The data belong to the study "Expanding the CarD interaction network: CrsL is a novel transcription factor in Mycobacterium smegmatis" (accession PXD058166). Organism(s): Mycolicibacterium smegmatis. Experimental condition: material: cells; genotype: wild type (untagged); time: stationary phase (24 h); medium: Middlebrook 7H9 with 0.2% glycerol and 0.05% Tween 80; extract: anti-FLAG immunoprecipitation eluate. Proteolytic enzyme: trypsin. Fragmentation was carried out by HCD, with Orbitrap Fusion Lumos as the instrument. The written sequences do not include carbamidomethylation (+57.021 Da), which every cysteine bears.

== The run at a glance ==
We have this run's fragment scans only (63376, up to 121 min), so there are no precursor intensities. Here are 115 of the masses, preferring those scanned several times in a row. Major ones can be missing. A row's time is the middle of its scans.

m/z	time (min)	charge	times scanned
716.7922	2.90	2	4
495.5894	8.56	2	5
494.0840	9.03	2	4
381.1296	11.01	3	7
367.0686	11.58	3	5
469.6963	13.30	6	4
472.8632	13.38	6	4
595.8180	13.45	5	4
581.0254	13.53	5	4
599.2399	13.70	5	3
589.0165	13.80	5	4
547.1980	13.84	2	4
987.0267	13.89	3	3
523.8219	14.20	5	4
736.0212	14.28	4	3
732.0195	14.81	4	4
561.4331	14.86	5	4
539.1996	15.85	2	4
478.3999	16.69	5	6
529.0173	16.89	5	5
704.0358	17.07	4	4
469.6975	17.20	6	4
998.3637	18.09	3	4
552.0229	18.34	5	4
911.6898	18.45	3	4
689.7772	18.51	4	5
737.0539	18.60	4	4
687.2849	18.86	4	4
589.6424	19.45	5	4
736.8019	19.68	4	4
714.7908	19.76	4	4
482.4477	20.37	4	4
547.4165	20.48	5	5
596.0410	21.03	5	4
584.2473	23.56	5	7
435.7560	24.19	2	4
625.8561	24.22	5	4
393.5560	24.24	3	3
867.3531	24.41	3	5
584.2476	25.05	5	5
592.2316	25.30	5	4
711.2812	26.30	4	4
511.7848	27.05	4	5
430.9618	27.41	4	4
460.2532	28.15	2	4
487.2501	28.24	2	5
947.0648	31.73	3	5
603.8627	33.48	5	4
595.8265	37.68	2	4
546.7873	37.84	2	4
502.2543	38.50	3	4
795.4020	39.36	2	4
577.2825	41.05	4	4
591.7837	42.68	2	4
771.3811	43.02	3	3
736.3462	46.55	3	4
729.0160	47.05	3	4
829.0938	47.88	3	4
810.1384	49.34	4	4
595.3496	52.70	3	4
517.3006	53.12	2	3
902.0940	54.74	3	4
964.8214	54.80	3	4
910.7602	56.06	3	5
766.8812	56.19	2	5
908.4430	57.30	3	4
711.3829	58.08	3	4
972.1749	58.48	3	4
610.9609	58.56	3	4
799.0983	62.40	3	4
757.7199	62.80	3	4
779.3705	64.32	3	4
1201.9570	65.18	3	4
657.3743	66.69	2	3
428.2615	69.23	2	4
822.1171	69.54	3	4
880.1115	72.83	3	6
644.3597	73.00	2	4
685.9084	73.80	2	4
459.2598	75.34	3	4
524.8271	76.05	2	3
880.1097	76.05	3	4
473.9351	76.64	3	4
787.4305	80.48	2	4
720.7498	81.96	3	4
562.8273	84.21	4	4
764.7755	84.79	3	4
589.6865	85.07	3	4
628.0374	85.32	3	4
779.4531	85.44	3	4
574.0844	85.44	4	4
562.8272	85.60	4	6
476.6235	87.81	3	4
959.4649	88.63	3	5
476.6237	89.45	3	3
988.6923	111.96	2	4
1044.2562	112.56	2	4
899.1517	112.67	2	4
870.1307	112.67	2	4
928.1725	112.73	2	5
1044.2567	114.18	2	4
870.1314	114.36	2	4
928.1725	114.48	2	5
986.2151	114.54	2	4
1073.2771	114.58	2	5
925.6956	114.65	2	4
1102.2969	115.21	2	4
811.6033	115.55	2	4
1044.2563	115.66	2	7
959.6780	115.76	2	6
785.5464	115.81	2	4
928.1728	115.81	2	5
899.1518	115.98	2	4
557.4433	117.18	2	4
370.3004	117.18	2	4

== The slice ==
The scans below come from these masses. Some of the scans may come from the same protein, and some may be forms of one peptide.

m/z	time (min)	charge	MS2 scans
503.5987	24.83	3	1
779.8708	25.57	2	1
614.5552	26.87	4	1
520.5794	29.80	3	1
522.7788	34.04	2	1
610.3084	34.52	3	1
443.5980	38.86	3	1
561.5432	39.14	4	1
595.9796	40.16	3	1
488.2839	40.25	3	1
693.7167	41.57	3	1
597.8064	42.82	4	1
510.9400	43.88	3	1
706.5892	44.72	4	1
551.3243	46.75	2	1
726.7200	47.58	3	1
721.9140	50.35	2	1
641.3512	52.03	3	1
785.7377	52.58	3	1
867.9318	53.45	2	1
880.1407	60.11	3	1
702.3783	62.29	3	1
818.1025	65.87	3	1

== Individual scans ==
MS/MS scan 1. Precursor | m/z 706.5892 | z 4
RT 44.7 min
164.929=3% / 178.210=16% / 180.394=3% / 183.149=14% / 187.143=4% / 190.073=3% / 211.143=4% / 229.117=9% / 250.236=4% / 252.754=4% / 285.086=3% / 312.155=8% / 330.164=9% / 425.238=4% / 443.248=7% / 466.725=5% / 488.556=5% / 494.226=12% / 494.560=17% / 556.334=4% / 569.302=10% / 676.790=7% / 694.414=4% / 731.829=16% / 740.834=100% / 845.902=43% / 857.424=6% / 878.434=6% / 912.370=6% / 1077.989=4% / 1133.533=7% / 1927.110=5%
Call: IDTLLDEGFEPIPSDRPDEDSPTHK, probability 0.90
Fragment ions: y5 at 569.302 | y13^2 at 740.834 | y13^3 at 494.226 | y15^2 at 845.902 | b2 at 229.117 | b3 at 330.164 | b4 at 443.248 | b5 at 556.334 | b8 at 857.424 | b10 at 1133.533 | y13-H2O^2 at 731.829 | b3-H2O at 312.155 | b4-H2O at 425.238 | int PI-CO at 183.149 | int PI at 211.143 | y13^3 13C at 494.560

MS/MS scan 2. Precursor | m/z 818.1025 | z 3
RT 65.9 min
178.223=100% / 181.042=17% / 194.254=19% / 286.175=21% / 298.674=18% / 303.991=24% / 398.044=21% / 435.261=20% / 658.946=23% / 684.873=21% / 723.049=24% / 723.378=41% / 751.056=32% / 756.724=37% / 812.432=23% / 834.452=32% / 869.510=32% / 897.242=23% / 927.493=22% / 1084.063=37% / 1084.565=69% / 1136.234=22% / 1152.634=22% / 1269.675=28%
Call: LATPDTSVADLVGDIDPIKVAEGR, probability 0.90
Fragment ions: y8 at 869.510 | y8^2 at 435.261 | y12 at 1269.675 | y13^2 at 684.873 | y16^2 at 834.452 | y18^2 at 927.493 | y21^2 at 1084.063 | y22^3 at 756.724 | b3 at 286.175 | b11 at 1084.565 | prec-NH3^3 at 812.432

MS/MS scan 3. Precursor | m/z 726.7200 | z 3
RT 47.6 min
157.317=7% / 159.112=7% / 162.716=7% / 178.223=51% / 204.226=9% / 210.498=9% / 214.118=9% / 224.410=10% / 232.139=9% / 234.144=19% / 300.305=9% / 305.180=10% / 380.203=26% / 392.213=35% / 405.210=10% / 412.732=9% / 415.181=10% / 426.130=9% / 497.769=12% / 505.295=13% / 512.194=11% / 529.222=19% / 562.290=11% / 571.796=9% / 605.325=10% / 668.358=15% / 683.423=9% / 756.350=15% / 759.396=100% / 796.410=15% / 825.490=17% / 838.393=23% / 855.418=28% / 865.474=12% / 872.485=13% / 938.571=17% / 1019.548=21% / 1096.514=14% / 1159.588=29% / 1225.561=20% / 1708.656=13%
Call: RVTIIDSGSTEFLPGSLTER, probability 0.90
Fragment ions: y3 at 405.210 | y5 at 605.325 | y7 at 759.396 | y7^2 at 380.203 | y8 at 872.485 | y9 at 1019.548 | b11 at 1159.588 | b8-H2O^2 at 412.732 | b11-NH3^2 at 571.796
Likely interfering peptide: VGEEVIAAGAPLGLR (2+, m/z 726.41): b4 at 415.181 | y7 at 683.423 | y9 at 825.490 | y10 at 938.571

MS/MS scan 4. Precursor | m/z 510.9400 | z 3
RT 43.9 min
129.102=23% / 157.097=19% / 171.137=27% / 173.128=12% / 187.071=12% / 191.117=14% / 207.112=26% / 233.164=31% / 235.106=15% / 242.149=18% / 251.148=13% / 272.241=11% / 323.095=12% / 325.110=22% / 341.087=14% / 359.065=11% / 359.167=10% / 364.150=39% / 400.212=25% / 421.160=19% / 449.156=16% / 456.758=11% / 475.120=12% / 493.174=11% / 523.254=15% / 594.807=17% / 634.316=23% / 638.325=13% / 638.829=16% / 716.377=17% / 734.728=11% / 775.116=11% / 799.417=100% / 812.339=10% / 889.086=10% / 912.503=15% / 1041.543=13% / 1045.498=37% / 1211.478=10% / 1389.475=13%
Call: VGVSFELPNHYLR, probability 0.99
Fragment ions: y6 at 799.417 | y6^2 at 400.212 | y7 at 912.503 | y7^2 at 456.758 | y8 at 1041.543 | y9^2 at 594.807 | y10^2 at 638.325 | b2 at 157.097 | a2 at 129.102 | int SFE at 364.150 | y10^2 13C at 638.829

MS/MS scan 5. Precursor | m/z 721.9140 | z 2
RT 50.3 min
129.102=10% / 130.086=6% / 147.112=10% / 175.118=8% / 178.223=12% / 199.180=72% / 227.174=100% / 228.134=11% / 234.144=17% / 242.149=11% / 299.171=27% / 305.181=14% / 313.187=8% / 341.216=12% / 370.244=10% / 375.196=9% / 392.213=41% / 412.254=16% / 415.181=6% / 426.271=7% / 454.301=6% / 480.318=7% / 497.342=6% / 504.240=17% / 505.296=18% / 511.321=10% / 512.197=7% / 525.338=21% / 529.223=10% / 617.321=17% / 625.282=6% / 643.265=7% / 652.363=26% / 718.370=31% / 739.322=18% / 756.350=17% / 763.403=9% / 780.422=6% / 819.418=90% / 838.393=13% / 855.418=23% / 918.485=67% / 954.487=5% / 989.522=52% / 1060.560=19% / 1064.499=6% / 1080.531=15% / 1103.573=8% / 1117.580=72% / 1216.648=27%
Call: LLVGAAVTTLEEAR, probability 0.99
Fragment ions: y1 at 175.118 | y3 at 375.196 | y4 at 504.240 | y5 at 617.321 | y6 at 718.370 | y7 at 819.418 | y8 at 918.485 | y9 at 989.522 | y10 at 1060.560 | y11 at 1117.580 | y12 at 1216.648 | b2 at 227.174 | b5 at 454.301 | b6 at 525.338 | a2 at 199.180 | a6 at 497.342 | int VGA at 228.134 | int AAV at 242.149 | int VGAA at 299.171 | int LVGA at 341.216
Likely interfering peptide: LGEDNINVVEGNEQFISASK (3+, m/z 721.69): y1 at 147.112 | y2 at 234.144 | y3 at 305.181 | y4 at 392.213 | b4 at 415.181 | y5 at 505.296 | b5 at 529.223 | y6 at 652.363 | b7 at 756.350 | y7 at 780.422 | b8 at 855.418 | b9 at 954.487 | y10 at 1080.531

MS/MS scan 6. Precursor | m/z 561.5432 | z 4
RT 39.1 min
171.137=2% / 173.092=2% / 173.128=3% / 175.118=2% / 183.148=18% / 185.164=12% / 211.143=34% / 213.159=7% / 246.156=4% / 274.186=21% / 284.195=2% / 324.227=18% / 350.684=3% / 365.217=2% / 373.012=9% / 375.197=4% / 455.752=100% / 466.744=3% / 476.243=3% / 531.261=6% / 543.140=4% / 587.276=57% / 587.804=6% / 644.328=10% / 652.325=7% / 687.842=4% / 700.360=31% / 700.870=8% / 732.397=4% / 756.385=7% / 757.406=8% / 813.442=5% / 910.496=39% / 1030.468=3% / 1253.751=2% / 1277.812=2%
Call: AQKLEADLAELEAEGAKSDVR, probability 0.90
Fragment ions: y1 at 175.118 | y2 at 274.186 | y4 at 476.243 | y7 at 732.397 | y9^2 at 466.744 | y10^2 at 531.261 | y11^2 at 587.804 | y12^2 at 652.325 | y13^2 at 687.842 | b7 at 756.385
Likely interfering peptide: IVPIIPDEAR (2+, m/z 561.83): b2 at 213.159 | y2 at 246.156 | y3 at 375.197 | y5 at 587.276 | y6 at 700.360 | y7 at 813.442 | y8 at 910.496

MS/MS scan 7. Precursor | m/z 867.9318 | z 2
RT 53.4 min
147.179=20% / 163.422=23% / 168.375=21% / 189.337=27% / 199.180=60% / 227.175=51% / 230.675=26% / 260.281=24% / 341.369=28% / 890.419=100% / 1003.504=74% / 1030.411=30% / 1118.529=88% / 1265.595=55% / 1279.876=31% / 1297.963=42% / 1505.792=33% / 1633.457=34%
Call: LIENFDIDAEAESLR, probability 0.90
Fragment ions: y8 at 890.419 | y9 at 1003.504 | y10 at 1118.529 | y11 at 1265.595 | b2 at 227.175 | a2 at 199.180

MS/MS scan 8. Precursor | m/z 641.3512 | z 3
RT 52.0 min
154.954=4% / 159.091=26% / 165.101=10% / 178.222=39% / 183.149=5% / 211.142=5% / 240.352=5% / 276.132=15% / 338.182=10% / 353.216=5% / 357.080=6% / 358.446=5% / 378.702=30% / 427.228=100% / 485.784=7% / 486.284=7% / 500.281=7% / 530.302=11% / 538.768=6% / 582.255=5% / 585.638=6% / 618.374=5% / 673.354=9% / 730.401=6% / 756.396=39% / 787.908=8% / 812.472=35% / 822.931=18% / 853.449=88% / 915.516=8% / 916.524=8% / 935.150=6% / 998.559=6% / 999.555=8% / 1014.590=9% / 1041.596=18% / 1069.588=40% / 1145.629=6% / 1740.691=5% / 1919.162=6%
Call: NLRFPLAWAPPEANVAR, probability 0.90
Fragment ions: y5 at 530.302 | y7 at 756.396 | y7^2 at 378.702 | y8 at 853.449 | y8^2 at 427.228 | b7 at 812.472 | b8 at 998.559 | b9 at 1069.588 | a9 at 1041.596 | int PL-CO at 183.149 | int PL at 211.142 | imm W at 159.091

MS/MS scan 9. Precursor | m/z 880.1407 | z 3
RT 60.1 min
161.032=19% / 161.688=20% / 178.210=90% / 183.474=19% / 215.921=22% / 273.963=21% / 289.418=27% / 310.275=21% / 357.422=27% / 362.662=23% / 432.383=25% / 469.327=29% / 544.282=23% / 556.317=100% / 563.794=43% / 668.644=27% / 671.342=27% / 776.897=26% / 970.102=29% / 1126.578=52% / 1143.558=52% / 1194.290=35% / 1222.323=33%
Call: SLINKPELLFLDEPTSGLDPVNAR, probability 0.60
Fragment ions: y5 at 556.317 | y6 at 671.342 | y11 at 1126.578 | y11^2 at 563.794

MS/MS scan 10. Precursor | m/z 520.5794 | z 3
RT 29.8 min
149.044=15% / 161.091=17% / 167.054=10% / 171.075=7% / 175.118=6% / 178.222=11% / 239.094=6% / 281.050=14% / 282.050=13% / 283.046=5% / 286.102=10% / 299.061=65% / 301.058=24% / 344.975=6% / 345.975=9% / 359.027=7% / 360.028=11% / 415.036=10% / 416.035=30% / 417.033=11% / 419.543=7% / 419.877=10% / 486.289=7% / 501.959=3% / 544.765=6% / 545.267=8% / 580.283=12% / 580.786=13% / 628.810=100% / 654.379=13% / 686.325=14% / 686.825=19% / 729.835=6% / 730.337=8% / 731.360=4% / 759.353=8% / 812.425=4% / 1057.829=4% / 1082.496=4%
Call: TSDPAANDRFYFR, probability 0.99
Fragment ions: y1 at 175.118 | y8^2 at 544.765 | y9^2 at 580.283 | y10^2 at 628.810 | y10^3 at 419.543 | y11^2 at 686.325 | y12^2 at 729.835 | b2-H2O at 171.075 | b3-H2O at 286.102 | a2 at 161.091 | y10^3 13C at 419.877 | y9^2 13C at 580.786 | y11^2 13C at 686.825 | y12^2 13C at 730.337

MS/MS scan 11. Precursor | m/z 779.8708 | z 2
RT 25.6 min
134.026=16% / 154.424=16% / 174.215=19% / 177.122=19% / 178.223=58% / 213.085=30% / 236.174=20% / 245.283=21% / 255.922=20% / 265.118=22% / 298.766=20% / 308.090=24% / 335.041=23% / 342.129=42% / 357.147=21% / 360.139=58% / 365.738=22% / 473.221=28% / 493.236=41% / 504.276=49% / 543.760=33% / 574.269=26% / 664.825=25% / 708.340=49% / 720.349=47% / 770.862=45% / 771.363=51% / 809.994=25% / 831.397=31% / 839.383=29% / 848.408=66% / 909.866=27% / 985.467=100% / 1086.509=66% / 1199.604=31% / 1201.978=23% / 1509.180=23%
Call: [Acetyl]-TSELTHQTDTVER, probability 0.99
Fragment ions: y4 at 504.276 | y6 at 720.349 | y7 at 848.408 | y8 at 985.467 | y8^2 at 493.236 | y9 at 1086.509 | y9^2 at 543.760 | y10 at 1199.604 | y11^2 at 664.825 | y12^2 at 708.340 | b3 at 360.139 | b4 at 473.221 | b5 at 574.269 | b7 at 839.383 | b2-H2O at 213.085 | b3-H2O at 342.129 | prec-H2O^2 at 770.862 | prec-H2O^2 13C at 771.363

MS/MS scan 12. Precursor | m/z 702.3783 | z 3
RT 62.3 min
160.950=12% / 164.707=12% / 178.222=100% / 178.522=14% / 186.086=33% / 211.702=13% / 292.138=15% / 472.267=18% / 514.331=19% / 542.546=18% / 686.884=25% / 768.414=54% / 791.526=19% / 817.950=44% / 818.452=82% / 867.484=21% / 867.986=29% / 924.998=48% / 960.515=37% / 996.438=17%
Call: ANADVVYVAFRDTVAAVAPR, probability 0.90
Fragment ions: y13^2 at 686.884 | y14^2 at 768.414 | y15^2 at 817.950 | y16^2 at 867.484 | y17^2 at 924.998 | y18^2 at 960.515 | b2 at 186.086 | y15^2 13C at 818.452 | y16^2 13C at 867.986

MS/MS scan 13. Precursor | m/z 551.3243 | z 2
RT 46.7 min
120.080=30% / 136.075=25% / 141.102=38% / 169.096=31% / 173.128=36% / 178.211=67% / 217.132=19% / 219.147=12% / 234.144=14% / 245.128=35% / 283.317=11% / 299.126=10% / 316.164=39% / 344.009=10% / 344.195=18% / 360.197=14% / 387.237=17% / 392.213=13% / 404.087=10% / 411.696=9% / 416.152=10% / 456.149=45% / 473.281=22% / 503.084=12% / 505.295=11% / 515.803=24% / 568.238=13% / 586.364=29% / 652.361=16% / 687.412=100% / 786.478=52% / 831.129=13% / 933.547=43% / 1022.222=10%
Call: APFVTLLANR, probability 0.99
Fragment ions: y3 at 360.197 | y4 at 473.281 | y5 at 586.364 | y6 at 687.412 | y7 at 786.478 | y8 at 933.547 | y9^2 at 515.803 | b2 at 169.096 | b3 at 316.164 | a2 at 141.102 | int PF-CO at 217.132 | int PF at 245.128 | int PFV at 344.195 | imm F at 120.080

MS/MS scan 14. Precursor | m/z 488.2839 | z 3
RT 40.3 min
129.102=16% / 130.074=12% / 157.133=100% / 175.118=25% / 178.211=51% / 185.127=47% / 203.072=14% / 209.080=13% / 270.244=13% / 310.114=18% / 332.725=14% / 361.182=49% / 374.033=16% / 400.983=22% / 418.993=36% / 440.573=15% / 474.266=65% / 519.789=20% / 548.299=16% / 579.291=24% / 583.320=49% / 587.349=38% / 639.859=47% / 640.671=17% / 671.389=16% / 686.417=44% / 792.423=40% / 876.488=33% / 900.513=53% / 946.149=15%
Call: ALIAGHDVVLLGER, probability 0.99
Fragment ions: y1 at 175.118 | y3 at 361.182 | y4 at 474.266 | y5 at 587.349 | y6 at 686.417 | y8 at 900.513 | y11^2 at 583.320 | y12^2 at 639.859 | b2 at 185.127 | b9 at 876.488 | a2 at 157.133 | int GHD at 310.114

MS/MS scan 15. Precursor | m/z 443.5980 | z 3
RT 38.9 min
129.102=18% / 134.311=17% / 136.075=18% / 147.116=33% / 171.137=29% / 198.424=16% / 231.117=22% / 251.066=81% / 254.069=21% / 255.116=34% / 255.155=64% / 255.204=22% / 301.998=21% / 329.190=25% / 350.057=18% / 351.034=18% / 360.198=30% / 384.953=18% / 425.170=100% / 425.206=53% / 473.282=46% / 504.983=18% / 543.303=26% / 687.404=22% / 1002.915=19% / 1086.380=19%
Compared with scan 13, this peptide measures about 227.14 Da heavier. Shared peaks include that scan's y3, y4 and y6. Moved by the same mass: scan 13's b3 to 543.303 (b5 here).
Call: ARAPFVTLLANR, probability 0.90
Fragment ions: y3 at 360.198 | y4 at 473.282 | y6 at 687.404 | b5 at 543.303

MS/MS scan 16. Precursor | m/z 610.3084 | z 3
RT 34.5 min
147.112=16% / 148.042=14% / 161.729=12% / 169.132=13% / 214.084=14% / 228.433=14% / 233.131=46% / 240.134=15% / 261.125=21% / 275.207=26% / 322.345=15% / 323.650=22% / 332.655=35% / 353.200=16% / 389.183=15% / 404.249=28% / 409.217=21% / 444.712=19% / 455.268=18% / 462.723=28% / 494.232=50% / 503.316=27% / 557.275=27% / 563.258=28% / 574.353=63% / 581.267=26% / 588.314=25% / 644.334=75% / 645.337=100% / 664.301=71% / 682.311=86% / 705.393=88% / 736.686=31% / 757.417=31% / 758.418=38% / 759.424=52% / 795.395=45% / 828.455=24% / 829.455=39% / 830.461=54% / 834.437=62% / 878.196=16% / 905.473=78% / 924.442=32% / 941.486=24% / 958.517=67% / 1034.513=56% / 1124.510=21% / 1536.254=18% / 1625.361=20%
Call: HNELSTLEAEMAVEKK, probability 0.99
Fragment ions: y1 at 147.112 | y2 at 275.207 | y3 at 404.249 | y4 at 503.316 | y5 at 574.353 | y6 at 705.393 | y6^2 at 353.200 | y7 at 834.437 | y8 at 905.473 | y9 at 1034.513 | b4 at 494.232 | b5 at 581.267 | b6 at 682.311 | b7 at 795.395 | b8 at 924.442 | b8^2 at 462.723 | b10 at 1124.510 | b5-H2O at 563.258 | b6-H2O at 664.301 | b6-H2O^2 at 332.655
Likely interfering peptide: M[Oxidation]LQALGPDLSR (2+, m/z 608.82): b2 at 261.125 | b3 at 389.183 | y6 at 644.334 | y7 at 757.417 | y8 at 828.455

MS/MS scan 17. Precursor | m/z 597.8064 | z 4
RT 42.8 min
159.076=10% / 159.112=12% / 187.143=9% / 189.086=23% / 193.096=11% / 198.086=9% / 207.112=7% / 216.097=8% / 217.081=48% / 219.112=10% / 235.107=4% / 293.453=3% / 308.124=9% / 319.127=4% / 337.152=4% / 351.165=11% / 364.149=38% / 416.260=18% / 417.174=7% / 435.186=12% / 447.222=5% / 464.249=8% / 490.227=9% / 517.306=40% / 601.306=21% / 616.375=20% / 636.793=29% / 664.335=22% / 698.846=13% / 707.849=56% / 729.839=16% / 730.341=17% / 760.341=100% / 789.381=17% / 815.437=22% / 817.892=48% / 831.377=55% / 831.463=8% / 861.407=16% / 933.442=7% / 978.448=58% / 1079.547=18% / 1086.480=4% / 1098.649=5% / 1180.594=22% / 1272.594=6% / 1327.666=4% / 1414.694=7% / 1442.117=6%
Call: SVPVHVNSHEADWVSQVTGIAR, probability 0.90
Fragment ions: y4 at 416.260 | y5 at 517.306 | y6 at 616.375 | y8 at 831.463 | b12 at 1272.594 | b12^2 at 636.793 | b13^2 at 729.839 | y13-NH3 at 1414.694 | y13-NH3^2 at 707.849 | a2 at 159.112 | b13^2 13C at 730.341
Likely interfering peptide: SEFAYGSFMR (2+, m/z 597.77): b2 at 217.081 | b3 at 364.149 | b4 at 435.186 | y6 at 760.341 | y7 at 831.377 | y8 at 978.448

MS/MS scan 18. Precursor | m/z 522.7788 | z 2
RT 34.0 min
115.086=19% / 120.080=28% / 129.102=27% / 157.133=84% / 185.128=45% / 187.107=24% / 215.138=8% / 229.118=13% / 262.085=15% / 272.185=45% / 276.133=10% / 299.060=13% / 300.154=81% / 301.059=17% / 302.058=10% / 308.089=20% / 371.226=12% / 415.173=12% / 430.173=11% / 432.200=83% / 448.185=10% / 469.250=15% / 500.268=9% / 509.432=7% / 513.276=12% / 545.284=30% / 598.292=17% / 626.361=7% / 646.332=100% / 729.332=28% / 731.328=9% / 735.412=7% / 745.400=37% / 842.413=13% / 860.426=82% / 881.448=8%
Call: ALDVTIPCR, probability 0.99
Fragment ions: y3 at 432.200 | y4 at 545.284 | y5 at 646.332 | y6 at 745.400 | y7 at 860.426 | b2 at 185.128 | b3 at 300.154 | b5 at 500.268 | y3-NH3 at 415.173 | y7-H2O at 842.413 | a2 at 157.133 | int TI at 215.138 | int LD at 229.118

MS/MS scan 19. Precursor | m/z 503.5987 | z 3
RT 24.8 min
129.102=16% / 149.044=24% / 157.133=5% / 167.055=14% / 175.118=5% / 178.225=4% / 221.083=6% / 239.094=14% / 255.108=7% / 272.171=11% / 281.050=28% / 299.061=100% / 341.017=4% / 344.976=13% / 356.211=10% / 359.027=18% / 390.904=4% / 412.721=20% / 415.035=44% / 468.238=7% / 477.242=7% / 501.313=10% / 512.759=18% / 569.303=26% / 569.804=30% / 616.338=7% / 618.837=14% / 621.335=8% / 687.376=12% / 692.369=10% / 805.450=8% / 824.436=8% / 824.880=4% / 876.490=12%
Call: GNTVLAEHADGGVLR, probability 0.99
Fragment ions: y1 at 175.118 | y5 at 501.313 | y6 at 616.338 | y7 at 687.376 | y8 at 824.436 | y8^2 at 412.721 | y9^2 at 477.242 | y10^2 at 512.759 | y11^2 at 569.303 | y12^2 at 618.837 | b3-H2O at 255.108 | y11^2 13C at 569.804

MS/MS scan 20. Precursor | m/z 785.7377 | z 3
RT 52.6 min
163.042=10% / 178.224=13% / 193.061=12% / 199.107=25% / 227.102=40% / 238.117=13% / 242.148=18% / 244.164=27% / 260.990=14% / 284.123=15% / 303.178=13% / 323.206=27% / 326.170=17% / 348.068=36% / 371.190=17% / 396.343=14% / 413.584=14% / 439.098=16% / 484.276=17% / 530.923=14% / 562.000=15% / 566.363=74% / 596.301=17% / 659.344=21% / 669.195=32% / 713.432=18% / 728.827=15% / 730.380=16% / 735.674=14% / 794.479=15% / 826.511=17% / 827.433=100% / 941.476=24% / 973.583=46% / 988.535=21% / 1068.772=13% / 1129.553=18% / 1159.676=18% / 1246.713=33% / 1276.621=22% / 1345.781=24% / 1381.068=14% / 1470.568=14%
Call: AVAELPADGGVVFSTNPAGGIEAGR, probability 0.90
Fragment ions: y3 at 303.178 | y7 at 659.344 | y8 at 730.380 | y9 at 827.433 | y10 at 941.476 | y12 at 1129.553 | y13 at 1276.621 | b3 at 242.148 | b4 at 371.190 | b5 at 484.276 | int PAD at 284.123

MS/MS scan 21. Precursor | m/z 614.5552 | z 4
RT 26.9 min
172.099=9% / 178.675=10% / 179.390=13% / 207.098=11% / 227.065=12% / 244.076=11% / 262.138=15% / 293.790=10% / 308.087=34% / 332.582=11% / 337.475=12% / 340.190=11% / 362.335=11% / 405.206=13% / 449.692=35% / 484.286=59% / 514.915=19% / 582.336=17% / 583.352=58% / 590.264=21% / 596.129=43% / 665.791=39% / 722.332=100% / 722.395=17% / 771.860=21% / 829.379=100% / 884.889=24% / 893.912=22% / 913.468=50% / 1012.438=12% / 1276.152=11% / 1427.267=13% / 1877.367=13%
Call: RLVDVSQDVIVREHDCETER, probability 0.90
Fragment ions: y3 at 405.206 | y10^2 at 665.791 | y11^2 at 722.332 | y12^2 at 771.860 | y12^3 at 514.915 | y13^2 at 829.379 | b4 at 484.286 | b5 at 583.352 | b8 at 913.468 | y14-NH3^2 at 884.889

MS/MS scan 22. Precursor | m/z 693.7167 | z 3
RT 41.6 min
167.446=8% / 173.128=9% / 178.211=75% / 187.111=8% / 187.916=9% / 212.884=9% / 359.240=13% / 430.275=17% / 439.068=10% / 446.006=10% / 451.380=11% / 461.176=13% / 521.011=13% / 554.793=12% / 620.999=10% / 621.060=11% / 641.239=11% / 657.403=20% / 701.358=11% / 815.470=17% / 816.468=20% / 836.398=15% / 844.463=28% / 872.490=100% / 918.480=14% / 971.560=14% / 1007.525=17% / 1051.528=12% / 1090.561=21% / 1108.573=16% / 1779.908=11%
Call: ATVGRYPVYTVGSANIAALR, probability 0.90
Fragment ions: y3 at 359.240 | y4 at 430.275 | y6 at 657.403 | y8 at 815.470 | y9 at 872.490 | y10 at 971.560 | b8 at 844.463 | b9 at 1007.525 | b10 at 1108.573 | b10^2 at 554.793 | b10-H2O at 1090.561 | a8 at 816.468

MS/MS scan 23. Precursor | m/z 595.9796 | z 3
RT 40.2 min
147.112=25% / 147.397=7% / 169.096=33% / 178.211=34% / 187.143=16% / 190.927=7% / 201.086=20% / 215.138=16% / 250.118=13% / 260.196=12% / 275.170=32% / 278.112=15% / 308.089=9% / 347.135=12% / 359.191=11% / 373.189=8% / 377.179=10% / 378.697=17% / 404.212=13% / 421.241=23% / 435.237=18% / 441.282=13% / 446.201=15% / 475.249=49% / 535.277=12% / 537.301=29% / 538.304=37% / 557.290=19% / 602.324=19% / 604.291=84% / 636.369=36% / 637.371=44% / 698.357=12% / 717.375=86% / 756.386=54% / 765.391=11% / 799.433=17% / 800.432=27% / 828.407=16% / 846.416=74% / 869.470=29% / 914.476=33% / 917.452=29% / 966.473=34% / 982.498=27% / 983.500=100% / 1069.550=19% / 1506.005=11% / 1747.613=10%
Against scan 6, the neutral mass is about 457.23 Da lighter. Shared peaks include that scan's b7. Shifted by that mass, divided by the ion's charge: scan 6's y7 to 275.170 (y3 here), y11^2 to 359.191 (y7^2 here).
Call: AQKLEADLAELEAEGAK, probability 0.99
Fragment ions: y1 at 147.112 | y3 at 275.170 | y4 at 404.212 | y5 at 475.249 | y6 at 604.291 | y7 at 717.375 | y7^2 at 359.191 | y8 at 846.416 | y9 at 917.452 | b4 at 441.282 | b7 at 756.386 | b7^2 at 378.697 | b8 at 869.470 | b8^2 at 435.237 | b10 at 1069.550 | b10^2 at 535.277 | y8-H2O at 828.407 | int EA at 201.086

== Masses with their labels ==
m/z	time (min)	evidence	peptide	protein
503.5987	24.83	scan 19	GNTVLAEHADGGVLR	purL
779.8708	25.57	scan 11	[Acetyl]-TSELTHQTDTVER	purL
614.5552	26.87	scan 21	RLVDVSQDVIVREHDCETER	rpoC
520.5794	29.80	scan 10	TSDPAANDRFYFR	Glyoxalase II, GloB (I7FXY9)
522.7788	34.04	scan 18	ALDVTIPCR	embA
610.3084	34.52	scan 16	HNELSTLEAEMAVEKK	rpoC
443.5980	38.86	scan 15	ARAPFVTLLANR	Lipid droplet-associated protein (A0R2T3)
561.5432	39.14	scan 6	AQKLEADLAELEAEGAKSDVR	rpoC
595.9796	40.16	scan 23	AQKLEADLAELEAEGAK	rpoC
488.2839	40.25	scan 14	ALIAGHDVVLLGER	Magnesium chelatase (A0R3L1)
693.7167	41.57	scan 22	ATVGRYPVYTVGSANIAALR	embA
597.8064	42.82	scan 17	SVPVHVNSHEADWVSQVTGIAR	Glyoxalase II, GloB (I7FXY9)
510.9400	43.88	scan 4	VGVSFELPNHYLR	Antibiotic-transport ATP-binding protein ABC transporter (I7G5S5)
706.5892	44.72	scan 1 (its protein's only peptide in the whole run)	IDTLLDEGFEPIPSDRPDEDSPTHK	Uncharacterized protein (I7F5F2) (rests on one peptide)
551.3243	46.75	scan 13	APFVTLLANR	Lipid droplet-associated protein (A0R2T3)
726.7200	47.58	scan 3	RVTIIDSGSTEFLPGSLTER	rpoC
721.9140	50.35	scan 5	LLVGAAVTTLEEAR	Lipid droplet-associated protein (A0R2T3)
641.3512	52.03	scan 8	NLRFPLAWAPPEANVAR	embA
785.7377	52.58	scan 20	AVAELPADGGVVFSTNPAGGIEAGR	embA
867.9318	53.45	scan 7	LIENFDIDAEAESLR	rpoC
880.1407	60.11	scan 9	SLINKPELLFLDEPTSGLDPVNAR (uncertain)	Antibiotic-transport ATP-binding protein ABC transporter (I7G5S5), if the peptide is right
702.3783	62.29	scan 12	ANADVVYVAFRDTVAAVAPR	embA
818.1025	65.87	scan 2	LATPDTSVADLVGDIDPIKVAEGR	Magnesium chelatase (A0R3L1)

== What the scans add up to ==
- Scans 2 and 14: 2 peptides of Magnesium chelatase (MSMEG_5512, A0R3L1). These scans cover residues 61-74 and 139-162 of its 461 residues.
- Scans 3, 6, 7, 16, 21 and 23: 6 peptides of DNA-directed RNA polymerase subunit beta' (rpoC, A0QS66). These scans cover residues 145-160, 174-194, 264-278, 875-894 and 1165-1184 of its 1317 residues.
- Scans 5, 13 and 15: 3 peptides of Lipid droplet-associated protein (MSMEG_5225, A0R2T3). These scans cover residues 10-23 and 187-198 of its 205 residues.
- Scans 8, 12, 18, 20 and 22: 5 peptides of Integral membrane indolylacetylinositol arabinosyltransferase EmbA (embA, I7GFQ4). These scans cover residues 78-111, 118-137, 707-726 and 924-940 of its 1094 residues.
- Scans 10 and 17: 2 peptides of Glyoxalase II, GloB (MSMEI_1296, I7FXY9). These scans cover residues 5-17 and 106-127 of its 245 residues.
- Scans 11 and 19: 2 peptides of Phosphoribosylformylglycinamidine synthase subunit PurL (purL, I7GEW9). These scans cover residues 2-14 and 458-472 of its 765 residues.